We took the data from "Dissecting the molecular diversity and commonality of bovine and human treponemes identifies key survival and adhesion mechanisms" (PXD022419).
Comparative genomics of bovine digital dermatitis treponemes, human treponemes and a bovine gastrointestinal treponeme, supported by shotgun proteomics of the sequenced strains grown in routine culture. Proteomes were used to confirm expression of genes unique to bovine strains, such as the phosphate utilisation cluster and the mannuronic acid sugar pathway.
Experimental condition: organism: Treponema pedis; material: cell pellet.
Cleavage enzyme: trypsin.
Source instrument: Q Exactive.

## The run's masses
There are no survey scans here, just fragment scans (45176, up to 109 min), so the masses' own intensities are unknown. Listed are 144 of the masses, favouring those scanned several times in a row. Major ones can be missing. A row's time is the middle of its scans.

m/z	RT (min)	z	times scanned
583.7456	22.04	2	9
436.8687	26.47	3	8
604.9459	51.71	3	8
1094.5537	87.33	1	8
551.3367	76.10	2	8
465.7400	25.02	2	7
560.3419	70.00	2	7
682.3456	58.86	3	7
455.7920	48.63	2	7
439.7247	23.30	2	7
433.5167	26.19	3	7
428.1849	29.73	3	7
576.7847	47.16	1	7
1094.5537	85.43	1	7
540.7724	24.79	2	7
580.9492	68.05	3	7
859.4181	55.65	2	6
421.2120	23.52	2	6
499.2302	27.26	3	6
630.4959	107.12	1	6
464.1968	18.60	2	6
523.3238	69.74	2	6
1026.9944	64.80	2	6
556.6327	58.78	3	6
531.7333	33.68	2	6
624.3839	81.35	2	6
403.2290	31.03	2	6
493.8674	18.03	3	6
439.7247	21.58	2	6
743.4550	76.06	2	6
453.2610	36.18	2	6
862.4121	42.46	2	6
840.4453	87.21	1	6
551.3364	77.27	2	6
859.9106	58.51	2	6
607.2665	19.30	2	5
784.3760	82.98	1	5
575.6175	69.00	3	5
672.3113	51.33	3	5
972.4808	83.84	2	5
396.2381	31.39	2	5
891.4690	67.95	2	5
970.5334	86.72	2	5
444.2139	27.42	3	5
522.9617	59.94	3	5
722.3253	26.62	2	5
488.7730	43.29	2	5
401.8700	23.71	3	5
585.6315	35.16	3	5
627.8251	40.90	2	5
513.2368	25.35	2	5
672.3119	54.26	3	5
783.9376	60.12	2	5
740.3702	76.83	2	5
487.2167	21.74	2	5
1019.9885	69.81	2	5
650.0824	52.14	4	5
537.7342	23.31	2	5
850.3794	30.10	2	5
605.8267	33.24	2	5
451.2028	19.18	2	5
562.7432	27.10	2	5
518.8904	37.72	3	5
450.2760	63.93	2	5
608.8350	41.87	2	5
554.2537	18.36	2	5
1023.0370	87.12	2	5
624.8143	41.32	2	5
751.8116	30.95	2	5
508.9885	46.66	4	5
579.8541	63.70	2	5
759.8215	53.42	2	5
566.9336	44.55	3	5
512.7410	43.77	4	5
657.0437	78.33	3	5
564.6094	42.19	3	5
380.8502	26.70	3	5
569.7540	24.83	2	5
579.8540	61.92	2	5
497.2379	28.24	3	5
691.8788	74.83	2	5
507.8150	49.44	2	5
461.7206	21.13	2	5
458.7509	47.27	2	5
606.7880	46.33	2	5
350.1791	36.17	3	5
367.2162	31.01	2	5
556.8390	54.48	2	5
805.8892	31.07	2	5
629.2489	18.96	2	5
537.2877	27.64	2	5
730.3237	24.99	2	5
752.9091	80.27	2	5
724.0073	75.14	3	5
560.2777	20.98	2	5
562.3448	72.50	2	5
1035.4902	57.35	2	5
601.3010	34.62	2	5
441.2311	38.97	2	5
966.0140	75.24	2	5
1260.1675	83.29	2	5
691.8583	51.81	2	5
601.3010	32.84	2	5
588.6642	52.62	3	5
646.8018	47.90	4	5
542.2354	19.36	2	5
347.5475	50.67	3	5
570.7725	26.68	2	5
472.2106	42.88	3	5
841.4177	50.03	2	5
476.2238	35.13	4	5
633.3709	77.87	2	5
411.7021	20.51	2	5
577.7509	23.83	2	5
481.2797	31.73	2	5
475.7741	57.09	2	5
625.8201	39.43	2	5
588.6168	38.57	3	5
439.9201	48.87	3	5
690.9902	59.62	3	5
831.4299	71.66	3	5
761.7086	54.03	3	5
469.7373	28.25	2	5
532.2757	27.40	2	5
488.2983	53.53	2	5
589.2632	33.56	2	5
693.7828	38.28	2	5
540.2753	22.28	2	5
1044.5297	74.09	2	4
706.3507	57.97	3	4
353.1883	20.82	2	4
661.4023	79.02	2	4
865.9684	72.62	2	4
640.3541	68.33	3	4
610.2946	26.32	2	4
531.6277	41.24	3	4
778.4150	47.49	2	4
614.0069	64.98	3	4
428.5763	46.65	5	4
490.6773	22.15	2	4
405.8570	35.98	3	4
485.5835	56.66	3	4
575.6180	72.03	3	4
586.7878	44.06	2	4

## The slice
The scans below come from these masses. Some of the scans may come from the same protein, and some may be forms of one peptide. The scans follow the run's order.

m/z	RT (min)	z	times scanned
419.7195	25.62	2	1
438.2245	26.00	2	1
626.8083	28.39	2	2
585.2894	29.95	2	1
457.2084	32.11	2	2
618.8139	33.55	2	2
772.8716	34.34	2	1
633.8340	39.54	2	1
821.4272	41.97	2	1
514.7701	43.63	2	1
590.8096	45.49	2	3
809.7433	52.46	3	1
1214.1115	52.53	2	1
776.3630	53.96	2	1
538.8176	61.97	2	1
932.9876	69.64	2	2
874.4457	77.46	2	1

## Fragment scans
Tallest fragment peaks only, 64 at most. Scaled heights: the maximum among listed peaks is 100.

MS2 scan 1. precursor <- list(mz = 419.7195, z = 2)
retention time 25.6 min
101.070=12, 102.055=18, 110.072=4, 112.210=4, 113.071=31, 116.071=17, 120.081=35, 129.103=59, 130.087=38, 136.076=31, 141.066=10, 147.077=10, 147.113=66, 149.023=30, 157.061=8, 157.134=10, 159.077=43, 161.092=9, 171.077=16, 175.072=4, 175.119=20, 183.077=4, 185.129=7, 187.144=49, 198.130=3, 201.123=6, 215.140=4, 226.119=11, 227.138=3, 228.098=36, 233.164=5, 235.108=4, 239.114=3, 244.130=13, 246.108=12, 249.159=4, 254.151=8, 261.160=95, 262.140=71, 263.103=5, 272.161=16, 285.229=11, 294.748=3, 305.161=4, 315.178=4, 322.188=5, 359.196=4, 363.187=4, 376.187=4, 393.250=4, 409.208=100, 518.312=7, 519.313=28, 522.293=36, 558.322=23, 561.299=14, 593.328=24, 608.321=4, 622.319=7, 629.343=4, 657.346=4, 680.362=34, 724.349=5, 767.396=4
Possible identities:
1. ASSAIFDK (99%)
Ions assigned:
101.070=12 unassigned, 102.055=18 unassigned, 110.072=4 unassigned, 112.210=4 unassigned, 113.071=31 unassigned, 116.071=17 unassigned, 120.081=35 imm F, 129.103=59 y1-H2O, 130.087=38 y1-NH3, 136.076=31 unassigned, 141.066=10 b2-H2O, 147.077=10 SS-CO internal, 147.113=66 y1, 149.023=30 unassigned, 157.061=8 SS-H2O internal, 157.134=10 AI-CO internal, 159.077=43 b2, 161.092=9 unassigned, 171.077=16 unassigned, 175.072=4 SS internal, 175.119=20 unassigned, 183.077=4 unassigned, 185.129=7 AI internal, 187.144=49 unassigned, 198.130=3 unassigned, 201.123=6 unassigned, 215.140=4 unassigned, 226.119=11 unassigned, 227.138=3 unassigned, 228.098=36 b3-H2O, 233.164=5 IF-CO internal, 235.108=4 FD-CO internal, 239.114=3 unassigned, 244.130=13 y2-H2O, 246.108=12 b3, 249.159=4 unassigned, 254.151=8 SAI-H2O internal, 261.160=95 IF internal, 262.140=71 y2, 263.103=5 FD internal, 272.161=16 SAI internal, 285.229=11 unassigned, 294.748=3 unassigned, 305.161=4 unassigned, 315.178=4 unassigned, 322.188=5 unassigned, 359.196=4 unassigned, 363.187=4 unassigned, 376.187=4 IFD internal, 393.250=4 unassigned, 409.208=100 y3, 518.312=7 unassigned, 519.313=28 unassigned, 522.293=36 y4, 558.322=23 unassigned, 561.299=14 unassigned, 593.328=24 y5, 608.321=4 unassigned, 622.319=7 unassigned, 629.343=4 unassigned, 657.346=4 unassigned, 680.362=34 y6, 724.349=5 unassigned, 767.396=4 y7

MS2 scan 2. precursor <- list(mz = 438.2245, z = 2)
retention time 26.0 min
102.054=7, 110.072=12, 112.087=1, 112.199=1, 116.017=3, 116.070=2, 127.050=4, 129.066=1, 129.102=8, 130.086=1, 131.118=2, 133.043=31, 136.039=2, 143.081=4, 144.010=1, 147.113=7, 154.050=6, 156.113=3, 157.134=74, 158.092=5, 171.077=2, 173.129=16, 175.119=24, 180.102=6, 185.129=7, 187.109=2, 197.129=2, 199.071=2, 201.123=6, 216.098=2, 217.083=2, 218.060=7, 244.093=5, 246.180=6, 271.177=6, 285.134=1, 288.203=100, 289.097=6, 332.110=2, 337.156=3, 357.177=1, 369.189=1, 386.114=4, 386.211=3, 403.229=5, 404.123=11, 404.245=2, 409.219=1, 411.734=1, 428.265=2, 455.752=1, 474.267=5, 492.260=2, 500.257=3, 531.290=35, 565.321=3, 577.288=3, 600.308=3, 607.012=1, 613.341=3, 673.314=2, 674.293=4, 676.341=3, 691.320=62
Possible identities:
1. AIC[Carbamidomethyl]GADLR (99%)
Ions assigned:
102.054=7 unassigned, 110.072=12 unassigned, 112.087=1 imm R-NH3, 112.199=1 unassigned, 116.017=3 unassigned, 116.070=2 unassigned, 127.050=4 unassigned, 129.066=1 GA internal, 129.102=8 unassigned, 130.086=1 unassigned, 131.118=2 unassigned, 133.043=31 imm C(cam), 136.039=2 unassigned, 143.081=4 unassigned, 144.010=1 unassigned, 147.113=7 unassigned, 154.050=6 unassigned, 156.113=3 unassigned, 157.134=74 a2, 158.092=5 y1-NH3, 171.077=2 unassigned, 173.129=16 unassigned, 175.119=24 y1, 180.102=6 unassigned, 185.129=7 b2, 187.109=2 unassigned, 197.129=2 unassigned, 199.071=2 unassigned, 201.123=6 unassigned, 216.098=2 unassigned, 217.083=2 unassigned, 218.060=7 C[Carbamidomethyl]G internal, 244.093=5 GAD internal, 246.180=6 unassigned, 271.177=6 y2-NH3, 285.134=1 unassigned, 288.203=100 y2, 289.097=6 C[Carbamidomethyl]GA internal, 332.110=2 unassigned, 337.156=3 y6-H2O++, 357.177=1 GADL internal, 369.189=1 unassigned, 386.114=4 unassigned, 386.211=3 unassigned, 403.229=5 y3, 404.123=11 C[Carbamidomethyl]GAD internal, 404.245=2 unassigned, 409.219=1 unassigned, 411.734=1 unassigned, 428.265=2 unassigned, 455.752=1 unassigned, 474.267=5 y4, 492.260=2 unassigned, 500.257=3 unassigned, 531.290=35 y5, 565.321=3 unassigned, 577.288=3 unassigned, 600.308=3 unassigned, 607.012=1 unassigned, 613.341=3 unassigned, 673.314=2 y6-H2O, 674.293=4 y6-NH3, 676.341=3 unassigned, 691.320=62 y6

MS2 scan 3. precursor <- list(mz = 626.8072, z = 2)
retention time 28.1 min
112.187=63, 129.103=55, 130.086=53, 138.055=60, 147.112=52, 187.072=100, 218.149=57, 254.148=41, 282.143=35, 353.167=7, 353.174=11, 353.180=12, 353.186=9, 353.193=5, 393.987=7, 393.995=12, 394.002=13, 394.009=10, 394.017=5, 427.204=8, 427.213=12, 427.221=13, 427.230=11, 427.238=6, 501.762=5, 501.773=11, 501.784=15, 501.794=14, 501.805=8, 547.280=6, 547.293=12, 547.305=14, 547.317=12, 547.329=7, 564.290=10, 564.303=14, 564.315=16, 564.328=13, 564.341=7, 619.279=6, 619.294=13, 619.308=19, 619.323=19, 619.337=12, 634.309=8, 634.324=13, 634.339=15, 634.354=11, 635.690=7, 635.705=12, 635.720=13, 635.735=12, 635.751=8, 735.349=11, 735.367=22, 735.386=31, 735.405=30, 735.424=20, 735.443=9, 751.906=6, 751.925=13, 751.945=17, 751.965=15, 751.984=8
Possible identities:
1. EGIAM[Oxidation]TSSEIAK (99%)
Ions assigned:
112.187=63 unassigned, 129.103=55 y1-H2O, 130.086=53 y1-NH3, 138.055=60 unassigned, 147.112=52 y1, 187.072=100 b2, 218.149=57 y2, 254.148=41 unassigned, 282.143=35 b3-H2O, 353.167=7 unassigned, 353.174=11 unassigned, 353.180=12 b4-H2O, 353.186=9 unassigned, 353.193=5 unassigned, 393.987=7 unassigned, 393.995=12 unassigned, 394.002=13 unassigned, 394.009=10 unassigned, 394.017=5 unassigned, 427.204=8 unassigned, 427.213=12 unassigned, 427.221=13 unassigned, 427.230=11 unassigned, 427.238=6 unassigned, 501.762=5 unassigned, 501.773=11 unassigned, 501.784=15 unassigned, 501.794=14 unassigned, 501.805=8 unassigned, 547.280=6 unassigned, 547.293=12 unassigned, 547.305=14 y5, 547.317=12 unassigned, 547.329=7 unassigned, 564.290=10 unassigned, 564.303=14 unassigned, 564.315=16 unassigned, 564.328=13 unassigned, 564.341=7 unassigned, 619.279=6 b6, 619.294=13 unassigned, 619.308=19 unassigned, 619.323=19 unassigned, 619.337=12 unassigned, 634.309=8 unassigned, 634.324=13 unassigned, 634.339=15 y6, 634.354=11 unassigned, 635.690=7 unassigned, 635.705=12 unassigned, 635.720=13 unassigned, 635.735=12 unassigned, 635.751=8 unassigned, 735.349=11 unassigned, 735.367=22 unassigned, 735.386=31 y7, 735.405=30 unassigned, 735.424=20 unassigned, 735.443=9 unassigned, 751.906=6 unassigned, 751.925=13 unassigned, 751.945=17 unassigned, 751.965=15 unassigned, 751.984=8 unassigned

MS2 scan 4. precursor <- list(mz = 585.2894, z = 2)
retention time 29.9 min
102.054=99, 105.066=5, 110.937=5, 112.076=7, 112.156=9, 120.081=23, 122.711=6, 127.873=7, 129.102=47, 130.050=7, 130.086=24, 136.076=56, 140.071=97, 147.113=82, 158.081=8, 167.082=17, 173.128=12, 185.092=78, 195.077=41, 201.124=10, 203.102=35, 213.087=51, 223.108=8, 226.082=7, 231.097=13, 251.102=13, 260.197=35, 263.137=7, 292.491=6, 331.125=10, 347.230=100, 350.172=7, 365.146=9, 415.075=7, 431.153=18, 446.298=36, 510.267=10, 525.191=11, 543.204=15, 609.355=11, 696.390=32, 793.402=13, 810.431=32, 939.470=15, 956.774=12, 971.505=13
Possible identities: no peptide assigned

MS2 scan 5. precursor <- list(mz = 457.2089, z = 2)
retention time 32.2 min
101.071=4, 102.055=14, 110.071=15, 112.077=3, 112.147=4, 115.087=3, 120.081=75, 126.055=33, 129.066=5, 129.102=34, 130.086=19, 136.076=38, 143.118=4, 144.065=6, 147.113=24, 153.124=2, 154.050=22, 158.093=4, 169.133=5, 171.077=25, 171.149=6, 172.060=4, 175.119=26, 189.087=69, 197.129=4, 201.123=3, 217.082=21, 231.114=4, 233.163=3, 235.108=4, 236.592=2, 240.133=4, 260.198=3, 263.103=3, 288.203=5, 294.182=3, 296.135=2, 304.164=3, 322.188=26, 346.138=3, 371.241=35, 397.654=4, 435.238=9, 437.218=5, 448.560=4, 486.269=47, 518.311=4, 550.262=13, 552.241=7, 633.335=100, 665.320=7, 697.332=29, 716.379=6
Possible identities:
1. SEFDM[Oxidation]LR (99%)
Ions assigned:
101.071=4 unassigned, 102.055=14 imm E, 110.071=15 unassigned, 112.077=3 unassigned, 112.147=4 unassigned, 115.087=3 unassigned, 120.081=75 imm F, 126.055=33 unassigned, 129.066=5 unassigned, 129.102=34 unassigned, 130.086=19 unassigned, 136.076=38 unassigned, 143.118=4 unassigned, 144.065=6 unassigned, 147.113=24 unassigned, 153.124=2 unassigned, 154.050=22 unassigned, 158.093=4 y1-NH3, 169.133=5 unassigned, 171.077=25 unassigned, 171.149=6 unassigned, 172.060=4 unassigned, 175.119=26 y1, 189.087=69 a2, 197.129=4 unassigned, 201.123=3 unassigned, 217.082=21 b2, 231.114=4 unassigned, 233.163=3 unassigned, 235.108=4 unassigned, 236.592=2 unassigned, 240.133=4 unassigned, 260.198=3 unassigned, 263.103=3 unassigned, 288.203=5 y2, 294.182=3 unassigned, 296.135=2 unassigned, 304.164=3 unassigned, 322.188=26 unassigned, 346.138=3 b3-H2O, 371.241=35 y3-CH4SO, 397.654=4 unassigned, 435.238=9 y3, 437.218=5 unassigned, 448.560=4 unassigned, 486.269=47 y4-CH4SO, 518.311=4 unassigned, 550.262=13 y4, 552.241=7 unassigned, 633.335=100 y5-CH4SO, 665.320=7 unassigned, 697.332=29 y5, 716.379=6 unassigned

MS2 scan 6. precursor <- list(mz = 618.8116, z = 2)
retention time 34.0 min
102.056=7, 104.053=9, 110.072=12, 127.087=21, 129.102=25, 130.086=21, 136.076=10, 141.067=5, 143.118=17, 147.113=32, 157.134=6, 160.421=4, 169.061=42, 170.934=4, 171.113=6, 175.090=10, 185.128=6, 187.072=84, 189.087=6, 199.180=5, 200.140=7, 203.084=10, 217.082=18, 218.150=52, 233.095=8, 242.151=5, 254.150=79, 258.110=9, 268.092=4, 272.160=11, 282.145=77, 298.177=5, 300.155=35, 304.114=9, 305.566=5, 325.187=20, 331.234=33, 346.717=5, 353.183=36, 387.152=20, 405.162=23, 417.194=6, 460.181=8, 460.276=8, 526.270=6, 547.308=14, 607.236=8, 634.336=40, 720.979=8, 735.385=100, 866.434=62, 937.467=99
Compared with scan 3, this peptide measures about 15.99 Da lighter. Recurring here: scan 3's b2, y1, y2, y5, y6 and y7.
Possible identities:
1. EGIAMTSSEIAK (99%)
Ions assigned:
102.056=7 a1, 104.053=9 imm M, 110.072=12 unassigned, 127.087=21 unassigned, 129.102=25 y1-H2O, 130.086=21 y1-NH3, 136.076=10 unassigned, 141.067=5 unassigned, 143.118=17 GI-CO internal, 147.113=32 y1, 157.134=6 IA-CO internal, 160.421=4 unassigned, 169.061=42 b2-H2O, 170.934=4 unassigned, 171.113=6 GI internal, 175.090=10 AM-CO internal, 185.128=6 IA internal, 187.072=84 b2, 189.087=6 TS internal, 199.180=5 unassigned, 200.140=7 y2-H2O, 203.084=10 AM internal, 217.082=18 SE internal, 218.150=52 y2, 233.095=8 MT internal, 242.151=5 GIA internal, 254.150=79 unassigned, 258.110=9 unassigned, 268.092=4 unassigned, 272.160=11 a3, 282.145=77 b3-H2O, 298.177=5 unassigned, 300.155=35 b3, 304.114=9 SSE internal, 305.566=5 unassigned, 325.187=20 unassigned, 331.234=33 y3, 346.717=5 unassigned, 353.183=36 b4-H2O, 387.152=20 unassigned, 405.162=23 TSSE internal, 417.194=6 unassigned, 460.181=8 unassigned, 460.276=8 y4, 526.270=6 unassigned, 547.308=14 y5, 607.236=8 unassigned, 634.336=40 y6, 720.979=8 unassigned, 735.385=100 y7, 866.434=62 y8, 937.467=99 y9

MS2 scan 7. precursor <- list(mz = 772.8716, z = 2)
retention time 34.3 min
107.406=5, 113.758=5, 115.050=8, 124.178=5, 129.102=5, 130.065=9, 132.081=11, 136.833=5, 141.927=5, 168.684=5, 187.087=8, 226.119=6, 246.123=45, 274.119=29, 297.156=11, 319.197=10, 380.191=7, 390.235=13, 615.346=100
Possible identities:
1. SWDGQENIPQATAK (90%)
Ions assigned:
107.406=5 unassigned, 113.758=5 unassigned, 115.050=8 unassigned, 124.178=5 unassigned, 129.102=5 y1-H2O, 130.065=9 unassigned, 132.081=11 unassigned, 136.833=5 unassigned, 141.927=5 unassigned, 168.684=5 unassigned, 187.087=8 unassigned, 226.119=6 PQ internal, 246.123=45 a2, 274.119=29 b2, 297.156=11 PQA internal, 319.197=10 y3, 380.191=7 unassigned, 390.235=13 y4, 615.346=100 y6

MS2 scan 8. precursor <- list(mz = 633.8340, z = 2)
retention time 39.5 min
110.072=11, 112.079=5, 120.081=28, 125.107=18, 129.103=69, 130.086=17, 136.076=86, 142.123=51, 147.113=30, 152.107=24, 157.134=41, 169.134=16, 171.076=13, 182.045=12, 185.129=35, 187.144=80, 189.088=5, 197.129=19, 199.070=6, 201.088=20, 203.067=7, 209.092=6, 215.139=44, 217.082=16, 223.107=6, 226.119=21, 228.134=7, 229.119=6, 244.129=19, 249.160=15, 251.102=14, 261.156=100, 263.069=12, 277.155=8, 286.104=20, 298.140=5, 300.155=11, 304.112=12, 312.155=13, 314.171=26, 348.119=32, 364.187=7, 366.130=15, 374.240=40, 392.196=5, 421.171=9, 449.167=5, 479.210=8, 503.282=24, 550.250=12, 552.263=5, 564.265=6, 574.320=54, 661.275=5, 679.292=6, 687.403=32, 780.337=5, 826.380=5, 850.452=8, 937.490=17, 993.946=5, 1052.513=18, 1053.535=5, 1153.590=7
Possible identities:
1. LTDSYIAEINK (99%)
Ions assigned:
110.072=11 unassigned, 112.079=5 unassigned, 120.081=28 unassigned, 125.107=18 unassigned, 129.103=69 y1-H2O, 130.086=17 y1-NH3, 136.076=86 imm Y, 142.123=51 unassigned, 147.113=30 y1, 152.107=24 unassigned, 157.134=41 IA-CO internal, 169.134=16 unassigned, 171.076=13 unassigned, 182.045=12 unassigned, 185.129=35 IA internal, 187.144=80 a2, 189.088=5 TD-CO internal, 197.129=19 b2-H2O, 199.070=6 TD-H2O internal, 201.088=20 AE internal, 203.067=7 DS internal, 209.092=6 unassigned, 215.139=44 b2, 217.082=16 TD internal, 223.107=6 SY-CO internal, 226.119=21 unassigned, 228.134=7 IN internal, 229.119=6 unassigned, 244.129=19 y2-NH3, 249.160=15 YI-CO internal, 251.102=14 SY internal, 261.156=100 y2, 263.069=12 unassigned, 277.155=8 YI internal, 286.104=20 TDS-H2O internal, 298.140=5 unassigned, 300.155=11 unassigned, 304.112=12 TDS internal, 312.155=13 b3-H2O, 314.171=26 IAE internal, 348.119=32 DSY-H2O internal, 364.187=7 SYI internal, 366.130=15 DSY internal, 374.240=40 y3, 392.196=5 unassigned, 421.171=9 unassigned, 449.167=5 unassigned, 479.210=8 DSYI internal, 503.282=24 y4, 550.250=12 unassigned, 552.263=5 unassigned, 564.265=6 unassigned, 574.320=54 y5, 661.275=5 unassigned, 679.292=6 unassigned, 687.403=32 y6, 780.337=5 unassigned, 826.380=5 unassigned, 850.452=8 unassigned, 937.490=17 y8, 993.946=5 unassigned, 1052.513=18 unassigned, 1053.535=5 unassigned, 1153.590=7 unassigned

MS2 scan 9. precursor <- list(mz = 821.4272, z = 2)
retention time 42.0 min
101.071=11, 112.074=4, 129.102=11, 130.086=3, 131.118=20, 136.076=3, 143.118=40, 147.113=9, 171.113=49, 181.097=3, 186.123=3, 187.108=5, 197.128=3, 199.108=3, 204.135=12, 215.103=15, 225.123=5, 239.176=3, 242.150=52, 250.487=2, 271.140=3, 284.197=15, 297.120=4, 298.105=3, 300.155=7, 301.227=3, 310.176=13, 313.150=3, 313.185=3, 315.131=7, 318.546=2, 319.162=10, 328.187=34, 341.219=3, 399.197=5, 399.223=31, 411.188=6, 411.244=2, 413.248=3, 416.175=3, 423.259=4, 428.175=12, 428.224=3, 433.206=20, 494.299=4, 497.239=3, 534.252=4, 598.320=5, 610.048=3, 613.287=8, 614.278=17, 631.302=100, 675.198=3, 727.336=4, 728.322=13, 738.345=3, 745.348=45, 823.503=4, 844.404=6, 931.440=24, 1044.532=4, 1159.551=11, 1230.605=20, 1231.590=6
Possible identities:
1. AVLQADLSVNPTNDGK (99%)
Ions assigned:
101.071=11 imm Q, 112.074=4 unassigned, 129.102=11 y1-H2O, 130.086=3 y1-NH3, 131.118=20 unassigned, 136.076=3 unassigned, 143.118=40 a2, 147.113=9 y1, 171.113=49 b2, 181.097=3 PT-H2O internal, 186.123=3 y2-H2O, 187.108=5 y2-NH3, 197.128=3 unassigned, 199.108=3 PT internal, 204.135=12 y2, 215.103=15 unassigned, 225.123=5 unassigned, 239.176=3 unassigned, 242.150=52 LQ internal, 250.487=2 unassigned, 271.140=3 unassigned, 284.197=15 b3, 297.120=4 unassigned, 298.105=3 unassigned, 300.155=7 ADL internal, 301.227=3 unassigned, 310.176=13 unassigned, 313.150=3 NPT internal, 313.185=3 LQA internal, 315.131=7 QAD internal, 318.546=2 unassigned, 319.162=10 y3, 328.187=34 unassigned, 341.219=3 VLQ internal, 399.197=5 unassigned, 399.223=31 unassigned, 411.188=6 unassigned, 411.244=2 unassigned, 413.248=3 unassigned, 416.175=3 y4-NH3, 423.259=4 unassigned, 428.175=12 PTND internal, 428.224=3 unassigned, 433.206=20 y4, 494.299=4 unassigned, 497.239=3 unassigned, 534.252=4 y5, 598.320=5 b6, 610.048=3 unassigned, 613.287=8 y6-H2O, 614.278=17 y6-NH3, 631.302=100 y6, 675.198=3 unassigned, 727.336=4 y7-H2O, 728.322=13 y7-NH3, 738.345=3 unassigned, 745.348=45 y7, 823.503=4 unassigned, 844.404=6 unassigned, 931.440=24 y9, 1044.532=4 y10, 1159.551=11 y11, 1230.605=20 y12, 1231.590=6 unassigned

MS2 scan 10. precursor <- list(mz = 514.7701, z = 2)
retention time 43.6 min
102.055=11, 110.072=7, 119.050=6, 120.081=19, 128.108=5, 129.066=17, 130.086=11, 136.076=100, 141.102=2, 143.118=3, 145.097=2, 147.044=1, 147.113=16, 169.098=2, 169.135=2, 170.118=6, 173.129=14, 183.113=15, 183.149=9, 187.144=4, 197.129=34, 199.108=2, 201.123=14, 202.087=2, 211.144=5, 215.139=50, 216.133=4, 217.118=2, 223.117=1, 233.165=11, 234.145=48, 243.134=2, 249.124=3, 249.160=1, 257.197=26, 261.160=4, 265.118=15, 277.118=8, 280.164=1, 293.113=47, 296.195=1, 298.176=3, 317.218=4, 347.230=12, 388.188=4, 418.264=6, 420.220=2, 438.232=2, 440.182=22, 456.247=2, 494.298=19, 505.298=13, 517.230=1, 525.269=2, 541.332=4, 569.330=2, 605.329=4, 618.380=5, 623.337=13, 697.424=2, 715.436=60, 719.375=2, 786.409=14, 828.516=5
Possible identities:
1. EIYEFISK (99%)
Ions assigned:
102.055=11 a1, 110.072=7 unassigned, 119.050=6 unassigned, 120.081=19 imm F, 128.108=5 unassigned, 129.066=17 unassigned, 130.086=11 y1-NH3, 136.076=100 imm Y, 141.102=2 unassigned, 143.118=3 unassigned, 145.097=2 unassigned, 147.044=1 unassigned, 147.113=16 y1, 169.098=2 unassigned, 169.135=2 unassigned, 170.118=6 unassigned, 173.129=14 unassigned, 183.113=15 unassigned, 183.149=9 unassigned, 187.144=4 unassigned, 197.129=34 unassigned, 199.108=2 unassigned, 201.123=14 unassigned, 202.087=2 unassigned, 211.144=5 unassigned, 215.139=50 a2, 216.133=4 y2-H2O, 217.118=2 y2-NH3, 223.117=1 unassigned, 233.165=11 FI-CO internal, 234.145=48 y2, 243.134=2 b2, 249.124=3 EF-CO internal, 249.160=1 unassigned, 257.197=26 unassigned, 261.160=4 FI internal, 265.118=15 YE-CO internal, 277.118=8 EF internal, 280.164=1 unassigned, 293.113=47 YE internal, 296.195=1 unassigned, 298.176=3 unassigned, 317.218=4 unassigned, 347.230=12 y3, 388.188=4 b3-H2O, 418.264=6 unassigned, 420.220=2 unassigned, 438.232=2 unassigned, 440.182=22 YEF internal, 456.247=2 unassigned, 494.298=19 y4, 505.298=13 unassigned, 517.230=1 b4-H2O, 525.269=2 unassigned, 541.332=4 unassigned, 569.330=2 unassigned, 605.329=4 y5-H2O, 618.380=5 unassigned, 623.337=13 y5, 697.424=2 unassigned, 715.436=60 unassigned, 719.375=2 unassigned, 786.409=14 y6, 828.516=5 unassigned
Likely co-fragmented peptide: VTIPLSTGLK, charge 2, m/z 514.82; its peaks: b2 201.123, y3 317.218, y4 418.264, y5 505.298, y6 618.380, y7 715.436, y8 828.516

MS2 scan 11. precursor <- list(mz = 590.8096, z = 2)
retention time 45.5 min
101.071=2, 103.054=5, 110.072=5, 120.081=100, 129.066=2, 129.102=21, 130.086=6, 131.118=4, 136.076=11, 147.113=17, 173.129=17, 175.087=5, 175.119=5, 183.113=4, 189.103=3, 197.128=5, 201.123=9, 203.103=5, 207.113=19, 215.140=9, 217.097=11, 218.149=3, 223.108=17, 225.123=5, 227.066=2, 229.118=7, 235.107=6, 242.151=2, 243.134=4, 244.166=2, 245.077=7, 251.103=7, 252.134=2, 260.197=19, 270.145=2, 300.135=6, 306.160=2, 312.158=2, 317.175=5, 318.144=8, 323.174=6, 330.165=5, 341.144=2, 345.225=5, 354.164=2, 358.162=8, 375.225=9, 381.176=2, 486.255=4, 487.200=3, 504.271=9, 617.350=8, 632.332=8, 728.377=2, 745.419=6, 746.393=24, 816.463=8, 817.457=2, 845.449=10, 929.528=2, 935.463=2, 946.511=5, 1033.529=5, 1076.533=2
Possible identities:
1. FSTVEIEDLK (99%)
Ions assigned:
101.071=2 unassigned, 103.054=5 unassigned, 110.072=5 unassigned, 120.081=100 imm F, 129.066=2 unassigned, 129.102=21 y1-H2O, 130.086=6 y1-NH3, 131.118=4 unassigned, 136.076=11 unassigned, 147.113=17 y1, 173.129=17 TV-CO internal, 175.087=5 unassigned, 175.119=5 unassigned, 183.113=4 TV-H2O internal, 189.103=3 unassigned, 197.128=5 unassigned, 201.123=9 TV internal, 203.103=5 unassigned, 207.113=19 a2, 215.140=9 EI-CO internal, 217.097=11 b2-H2O, 218.149=3 unassigned, 223.108=17 unassigned, 225.123=5 EI-H2O internal, 227.066=2 ED-H2O internal, 229.118=7 VE internal, 235.107=6 b2, 242.151=2 unassigned, 243.134=4 EI internal, 244.166=2 unassigned, 245.077=7 ED internal, 251.103=7 unassigned, 252.134=2 unassigned, 260.197=19 y2, 270.145=2 unassigned, 300.135=6 unassigned, 306.160=2 unassigned, 312.158=2 TVE-H2O internal, 317.175=5 unassigned, 318.144=8 b3-H2O, 323.174=6 unassigned, 330.165=5 TVE internal, 341.144=2 unassigned, 345.225=5 unassigned, 354.164=2 unassigned, 358.162=8 IED internal, 375.225=9 y3, 381.176=2 unassigned, 486.255=4 y4-H2O, 487.200=3 unassigned, 504.271=9 y4, 617.350=8 y5, 632.332=8 unassigned, 728.377=2 y6-H2O, 745.419=6 unassigned, 746.393=24 y6, 816.463=8 unassigned, 817.457=2 unassigned, 845.449=10 unassigned, 929.528=2 unassigned, 935.463=2 unassigned, 946.511=5 y8, 1033.529=5 unassigned, 1076.533=2 unassigned

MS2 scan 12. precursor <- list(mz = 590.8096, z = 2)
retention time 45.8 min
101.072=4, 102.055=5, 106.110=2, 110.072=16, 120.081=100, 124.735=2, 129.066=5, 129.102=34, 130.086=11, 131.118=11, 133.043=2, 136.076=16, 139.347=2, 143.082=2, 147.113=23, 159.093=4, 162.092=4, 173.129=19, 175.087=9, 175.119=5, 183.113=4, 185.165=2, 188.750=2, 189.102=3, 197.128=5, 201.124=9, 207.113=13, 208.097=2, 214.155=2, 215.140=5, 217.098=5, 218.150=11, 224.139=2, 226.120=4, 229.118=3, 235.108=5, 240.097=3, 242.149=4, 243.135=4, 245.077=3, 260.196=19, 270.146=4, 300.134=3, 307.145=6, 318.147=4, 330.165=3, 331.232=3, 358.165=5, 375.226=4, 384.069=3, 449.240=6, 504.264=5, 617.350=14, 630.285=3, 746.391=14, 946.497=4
The same precursor as scan 11 and at about the same time. Shared peaks include scan 11's b2, y1, y2, y3, y4, y5, y6 and y8.
Possible identities:
1. FSTVEIEDLK (99%)
Ions assigned:
101.072=4 unassigned, 102.055=5 imm E, 106.110=2 unassigned, 110.072=16 unassigned, 120.081=100 imm F, 124.735=2 unassigned, 129.066=5 unassigned, 129.102=34 y1-H2O, 130.086=11 y1-NH3, 131.118=11 unassigned, 133.043=2 unassigned, 136.076=16 unassigned, 139.347=2 unassigned, 143.082=2 unassigned, 147.113=23 y1, 159.093=4 unassigned, 162.092=4 unassigned, 173.129=19 TV-CO internal, 175.087=9 unassigned, 175.119=5 unassigned, 183.113=4 TV-H2O internal, 185.165=2 unassigned, 188.750=2 unassigned, 189.102=3 unassigned, 197.128=5 unassigned, 201.124=9 TV internal, 207.113=13 a2, 208.097=2 unassigned, 214.155=2 unassigned, 215.140=5 EI-CO internal, 217.098=5 b2-H2O, 218.150=11 unassigned, 224.139=2 unassigned, 226.120=4 unassigned, 229.118=3 VE internal, 235.108=5 b2, 240.097=3 unassigned, 242.149=4 unassigned, 243.135=4 EI internal, 245.077=3 ED internal, 260.196=19 y2, 270.146=4 unassigned, 300.134=3 unassigned, 307.145=6 unassigned, 318.147=4 b3-H2O, 330.165=3 TVE internal, 331.232=3 unassigned, 358.165=5 unassigned, 375.226=4 y3, 384.069=3 unassigned, 449.240=6 unassigned, 504.264=5 y4, 617.350=14 y5, 630.285=3 unassigned, 746.391=14 y6, 946.497=4 y8

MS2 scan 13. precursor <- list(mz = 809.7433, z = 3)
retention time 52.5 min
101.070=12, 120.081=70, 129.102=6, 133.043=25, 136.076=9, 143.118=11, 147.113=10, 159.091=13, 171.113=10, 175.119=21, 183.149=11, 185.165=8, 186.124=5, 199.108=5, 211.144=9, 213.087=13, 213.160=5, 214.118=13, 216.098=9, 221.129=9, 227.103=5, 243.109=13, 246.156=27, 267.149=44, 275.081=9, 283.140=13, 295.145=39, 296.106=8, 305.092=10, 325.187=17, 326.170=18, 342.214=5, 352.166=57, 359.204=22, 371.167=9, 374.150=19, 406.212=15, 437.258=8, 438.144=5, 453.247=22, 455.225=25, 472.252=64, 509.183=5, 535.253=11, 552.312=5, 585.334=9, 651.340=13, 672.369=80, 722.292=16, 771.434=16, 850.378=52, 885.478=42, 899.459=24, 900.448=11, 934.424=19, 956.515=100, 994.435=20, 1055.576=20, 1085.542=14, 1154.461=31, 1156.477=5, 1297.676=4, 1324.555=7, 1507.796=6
Possible identities:
1. VNC[Carbamidomethyl]YGQPTPLNQVANVSIPEAR (99%)
Ions assigned:
101.070=12 imm Q, 120.081=70 unassigned, 129.102=6 unassigned, 133.043=25 imm C(cam), 136.076=9 imm Y, 143.118=11 unassigned, 147.113=10 unassigned, 159.091=13 unassigned, 171.113=10 unassigned, 175.119=21 y1, 183.149=11 unassigned, 185.165=8 unassigned, 186.124=5 a2, 199.108=5 unassigned, 211.144=9 unassigned, 213.087=13 unassigned, 213.160=5 unassigned, 214.118=13 b2, 216.098=9 unassigned, 221.129=9 unassigned, 227.103=5 unassigned, 243.109=13 unassigned, 246.156=27 y2, 267.149=44 unassigned, 275.081=9 unassigned, 283.140=13 GQP internal, 295.145=39 unassigned, 296.106=8 unassigned, 305.092=10 unassigned, 325.187=17 PLN internal, 326.170=18 unassigned, 342.214=5 unassigned, 352.166=57 unassigned, 359.204=22 unassigned, 371.167=9 unassigned, 374.150=19 b3, 406.212=15 unassigned, 437.258=8 unassigned, 438.144=5 NC[Carbamidomethyl]Y internal, 453.247=22 PLNQ internal, 455.225=25 y4-NH3, 472.252=64 y4, 509.183=5 C[Carbamidomethyl]YGQ internal, 535.253=11 unassigned, 552.312=5 PLNQV internal, 585.334=9 y5, 651.340=13 unassigned, 672.369=80 y6, 722.292=16 b6, 771.434=16 y7, 850.378=52 unassigned, 885.478=42 y8, 899.459=24 unassigned, 900.448=11 unassigned, 934.424=19 unassigned, 956.515=100 y9, 994.435=20 unassigned, 1055.576=20 y10, 1085.542=14 unassigned, 1154.461=31 unassigned, 1156.477=5 unassigned, 1297.676=4 y12, 1324.555=7 unassigned, 1507.796=6 unassigned
Likely co-fragmented peptide: FFGIC[Carbamidomethyl]GSPSMEC[Carbamidomethyl]VK, charge 2, m/z 809.86; its peaks: y1 147.113, b2 295.145, b3 352.166, y3 406.212, y4 535.253, y7 850.378, y9 994.435, y10 1154.461

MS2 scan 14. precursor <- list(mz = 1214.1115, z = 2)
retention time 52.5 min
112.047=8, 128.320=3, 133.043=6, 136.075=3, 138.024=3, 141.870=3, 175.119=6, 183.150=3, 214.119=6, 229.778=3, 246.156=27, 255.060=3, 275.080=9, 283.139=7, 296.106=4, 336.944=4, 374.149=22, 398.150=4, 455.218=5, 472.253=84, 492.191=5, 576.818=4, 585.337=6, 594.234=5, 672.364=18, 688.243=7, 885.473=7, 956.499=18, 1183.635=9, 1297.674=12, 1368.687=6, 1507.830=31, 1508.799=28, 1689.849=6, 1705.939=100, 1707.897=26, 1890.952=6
Same neutral mass as scan 13, in a different charge state and at about the same time. Shared peaks include scan 13's y1, y2, y4, y5, y6, y8, y9 and y12.
Possible identities:
1. VNC[Carbamidomethyl]YGQPTPLNQVANVSIPEAR (99%)
Ions assigned:
112.047=8 unassigned, 128.320=3 unassigned, 133.043=6 imm C(cam), 136.075=3 imm Y, 138.024=3 unassigned, 141.870=3 unassigned, 175.119=6 y1, 183.150=3 unassigned, 214.119=6 b2, 229.778=3 unassigned, 246.156=27 y2, 255.060=3 unassigned, 275.080=9 NC[Carbamidomethyl] internal, 283.139=7 GQP internal, 296.106=4 unassigned, 336.944=4 unassigned, 374.149=22 b3, 398.150=4 unassigned, 455.218=5 y4-NH3, 472.253=84 y4, 492.191=5 unassigned, 576.818=4 unassigned, 585.337=6 y5, 594.234=5 b5, 672.364=18 y6, 688.243=7 unassigned, 885.473=7 y8, 956.499=18 y9, 1183.635=9 y11, 1297.674=12 y12, 1368.687=6 unassigned, 1507.830=31 y14, 1508.799=28 unassigned, 1689.849=6 unassigned, 1705.939=100 y16, 1707.897=26 unassigned, 1890.952=6 unassigned

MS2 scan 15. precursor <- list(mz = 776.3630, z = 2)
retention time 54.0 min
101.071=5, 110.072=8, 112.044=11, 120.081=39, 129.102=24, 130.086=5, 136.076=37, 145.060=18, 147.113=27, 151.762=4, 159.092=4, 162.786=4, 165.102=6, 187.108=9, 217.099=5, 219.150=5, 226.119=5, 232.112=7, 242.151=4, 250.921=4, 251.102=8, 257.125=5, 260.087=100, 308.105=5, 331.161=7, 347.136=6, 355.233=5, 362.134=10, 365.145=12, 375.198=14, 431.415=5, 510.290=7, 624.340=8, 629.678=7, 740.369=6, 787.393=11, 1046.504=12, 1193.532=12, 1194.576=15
Possible identities:
1. SGDVFC[Carbamidomethyl]VYNSYLK (99%)
Ions assigned:
101.071=5 unassigned, 110.072=8 unassigned, 112.044=11 unassigned, 120.081=39 imm F, 129.102=24 y1-H2O, 130.086=5 y1-NH3, 136.076=37 imm Y, 145.060=18 b2, 147.113=27 y1, 151.762=4 unassigned, 159.092=4 unassigned, 162.786=4 unassigned, 165.102=6 unassigned, 187.108=9 unassigned, 217.099=5 unassigned, 219.150=5 unassigned, 226.119=5 unassigned, 232.112=7 unassigned, 242.151=4 unassigned, 250.921=4 unassigned, 251.102=8 SY internal, 257.125=5 unassigned, 260.087=100 b3, 308.105=5 FC[Carbamidomethyl] internal, 331.161=7 unassigned, 347.136=6 YNS-H2O internal, 355.233=5 unassigned, 362.134=10 unassigned, 365.145=12 YNS internal, 375.198=14 unassigned, 431.415=5 unassigned, 510.290=7 y4, 624.340=8 y5, 629.678=7 unassigned, 740.369=6 unassigned, 787.393=11 y6, 1046.504=12 y8, 1193.532=12 unassigned, 1194.576=15 unassigned

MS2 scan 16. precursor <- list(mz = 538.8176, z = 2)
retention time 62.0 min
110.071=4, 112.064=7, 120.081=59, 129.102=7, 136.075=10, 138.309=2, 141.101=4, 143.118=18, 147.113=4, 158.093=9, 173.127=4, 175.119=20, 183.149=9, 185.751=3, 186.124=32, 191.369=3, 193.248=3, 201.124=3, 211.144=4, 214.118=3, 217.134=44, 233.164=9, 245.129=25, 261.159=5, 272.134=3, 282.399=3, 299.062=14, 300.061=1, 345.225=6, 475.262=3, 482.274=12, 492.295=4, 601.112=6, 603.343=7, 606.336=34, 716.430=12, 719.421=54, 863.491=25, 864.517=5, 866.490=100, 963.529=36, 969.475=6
Possible identities:
1. IPFINFGIR (99%)
Ions assigned:
110.071=4 unassigned, 112.064=7 unassigned, 120.081=59 imm F, 129.102=7 unassigned, 136.075=10 unassigned, 138.309=2 unassigned, 141.101=4 unassigned, 143.118=18 unassigned, 147.113=4 unassigned, 158.093=9 y1-NH3, 173.127=4 unassigned, 175.119=20 y1, 183.149=9 a2, 185.751=3 unassigned, 186.124=32 unassigned, 191.369=3 unassigned, 193.248=3 unassigned, 201.124=3 unassigned, 211.144=4 b2, 214.118=3 unassigned, 217.134=44 PF-CO internal, 233.164=9 FI-CO internal, 245.129=25 PF internal, 261.159=5 FI internal, 272.134=3 unassigned, 282.399=3 unassigned, 299.062=14 unassigned, 300.061=1 unassigned, 345.225=6 y3, 475.262=3 y4-NH3, 482.274=12 y8++, 492.295=4 y4, 601.112=6 unassigned, 603.343=7 unassigned, 606.336=34 y5, 716.430=12 unassigned, 719.421=54 y6, 863.491=25 unassigned, 864.517=5 unassigned, 866.490=100 y7, 963.529=36 unassigned, 969.475=6 unassigned

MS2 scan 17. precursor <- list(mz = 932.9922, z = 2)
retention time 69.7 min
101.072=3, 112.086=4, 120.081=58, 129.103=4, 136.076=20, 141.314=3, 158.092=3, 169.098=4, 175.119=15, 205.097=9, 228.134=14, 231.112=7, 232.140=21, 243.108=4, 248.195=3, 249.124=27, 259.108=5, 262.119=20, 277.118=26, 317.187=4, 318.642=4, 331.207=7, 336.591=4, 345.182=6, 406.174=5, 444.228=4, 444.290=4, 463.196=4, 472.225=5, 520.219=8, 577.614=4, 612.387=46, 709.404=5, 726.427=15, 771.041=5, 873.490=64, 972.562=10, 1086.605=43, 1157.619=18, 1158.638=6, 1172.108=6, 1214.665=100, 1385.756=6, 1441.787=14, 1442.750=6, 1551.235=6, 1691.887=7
Possible identities:
1. EFFGGLGANVFNPALVGR (99%)
Ions assigned:
101.072=3 unassigned, 112.086=4 imm R-NH3, 120.081=58 imm F, 129.103=4 unassigned, 136.076=20 unassigned, 141.314=3 unassigned, 158.092=3 y1-NH3, 169.098=4 PA internal, 175.119=15 y1, 205.097=9 FG internal, 228.134=14 GGL internal, 231.112=7 unassigned, 232.140=21 y2, 243.108=4 GAN internal, 248.195=3 unassigned, 249.124=27 a2, 259.108=5 b2-H2O, 262.119=20 FN internal, 277.118=26 b2, 317.187=4 unassigned, 318.642=4 unassigned, 331.207=7 y3, 336.591=4 unassigned, 345.182=6 unassigned, 406.174=5 b3-H2O, 444.228=4 unassigned, 444.290=4 y4, 463.196=4 b4-H2O, 472.225=5 unassigned, 520.219=8 b5-H2O, 577.614=4 unassigned, 612.387=46 y6, 709.404=5 y7-NH3, 726.427=15 y7, 771.041=5 unassigned, 873.490=64 y8, 972.562=10 y9, 1086.605=43 y10, 1157.619=18 unassigned, 1158.638=6 unassigned, 1172.108=6 unassigned, 1214.665=100 y12, 1385.756=6 unassigned, 1441.787=14 y15, 1442.750=6 unassigned, 1551.235=6 unassigned, 1691.887=7 unassigned

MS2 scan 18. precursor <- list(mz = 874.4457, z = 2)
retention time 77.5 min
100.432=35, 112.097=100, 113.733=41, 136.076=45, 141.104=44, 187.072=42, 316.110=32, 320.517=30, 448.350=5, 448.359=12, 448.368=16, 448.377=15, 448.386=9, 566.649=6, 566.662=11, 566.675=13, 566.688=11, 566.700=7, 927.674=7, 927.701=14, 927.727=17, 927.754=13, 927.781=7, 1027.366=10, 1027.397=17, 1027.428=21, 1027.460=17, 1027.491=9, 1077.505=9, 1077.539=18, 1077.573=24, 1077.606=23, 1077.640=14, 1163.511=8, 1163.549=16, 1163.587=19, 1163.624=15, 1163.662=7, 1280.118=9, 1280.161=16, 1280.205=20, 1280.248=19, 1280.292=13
Possible identities: no reliable match

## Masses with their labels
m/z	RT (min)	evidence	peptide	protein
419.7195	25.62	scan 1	ASSAIFDK	frr
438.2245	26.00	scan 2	AIC[Carbamidomethyl]GADLR	nqrB
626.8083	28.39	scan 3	EGIAM[Oxidation]TSSEIAK	nqrB
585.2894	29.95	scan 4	no label	-
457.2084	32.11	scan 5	SEFDM[Oxidation]LR	frr
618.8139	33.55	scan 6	EGIAMTSSEIAK	nqrB
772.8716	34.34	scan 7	SWDGQENIPQATAK	Gliding motility protein (S5ZQD6)
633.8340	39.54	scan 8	LTDSYIAEINK	frr
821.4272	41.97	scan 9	AVLQADLSVNPTNDGK	frr
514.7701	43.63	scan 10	EIYEFISK	Uncharacterized protein (S6A044)
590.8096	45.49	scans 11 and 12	FSTVEIEDLK	Uncharacterized protein (S6A044)
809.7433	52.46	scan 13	VNC[Carbamidomethyl]YGQPTPLNQVANVSIPEAR	frr
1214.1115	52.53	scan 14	VNC[Carbamidomethyl]YGQPTPLNQVANVSIPEAR	frr
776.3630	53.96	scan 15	SGDVFC[Carbamidomethyl]VYNSYLK	Gliding motility protein (S5ZQD6)
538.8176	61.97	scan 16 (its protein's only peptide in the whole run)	IPFINFGIR	fliP (rests on one peptide)
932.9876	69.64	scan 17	EFFGGLGANVFNPALVGR	nqrB
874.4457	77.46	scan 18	no label	-

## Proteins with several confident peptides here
- Scans 1, 5, 8, 9, 13 and 14: 5 peptides of Ribosome-recycling factor (frr, S6A1F4, Treponema pedis). These scans cover residues 22-28, 32-39, 42-63, 81-96 and 163-173 of its 185 residues.
- Scans 2, 3, 6 and 17: 3 peptides of Ion-translocating oxidoreductase complex subunit D (nqrB, S5ZM51, Treponema pedis). These scans cover residues 69-76, 115-132 and 181-192 of its 354 residues.
- Scans 7 and 15: 2 peptides of Gliding motility protein (TPE_2398, S5ZQD6, Treponema pedis). These scans cover residues 5-17 and 394-407 of its 496 residues.
- Scans 10, 11 and 12: 2 peptides of Uncharacterized protein (TPE_1528, S6A044, Treponema pedis). These scans cover residues 73-80 and 87-96 of its 118 residues.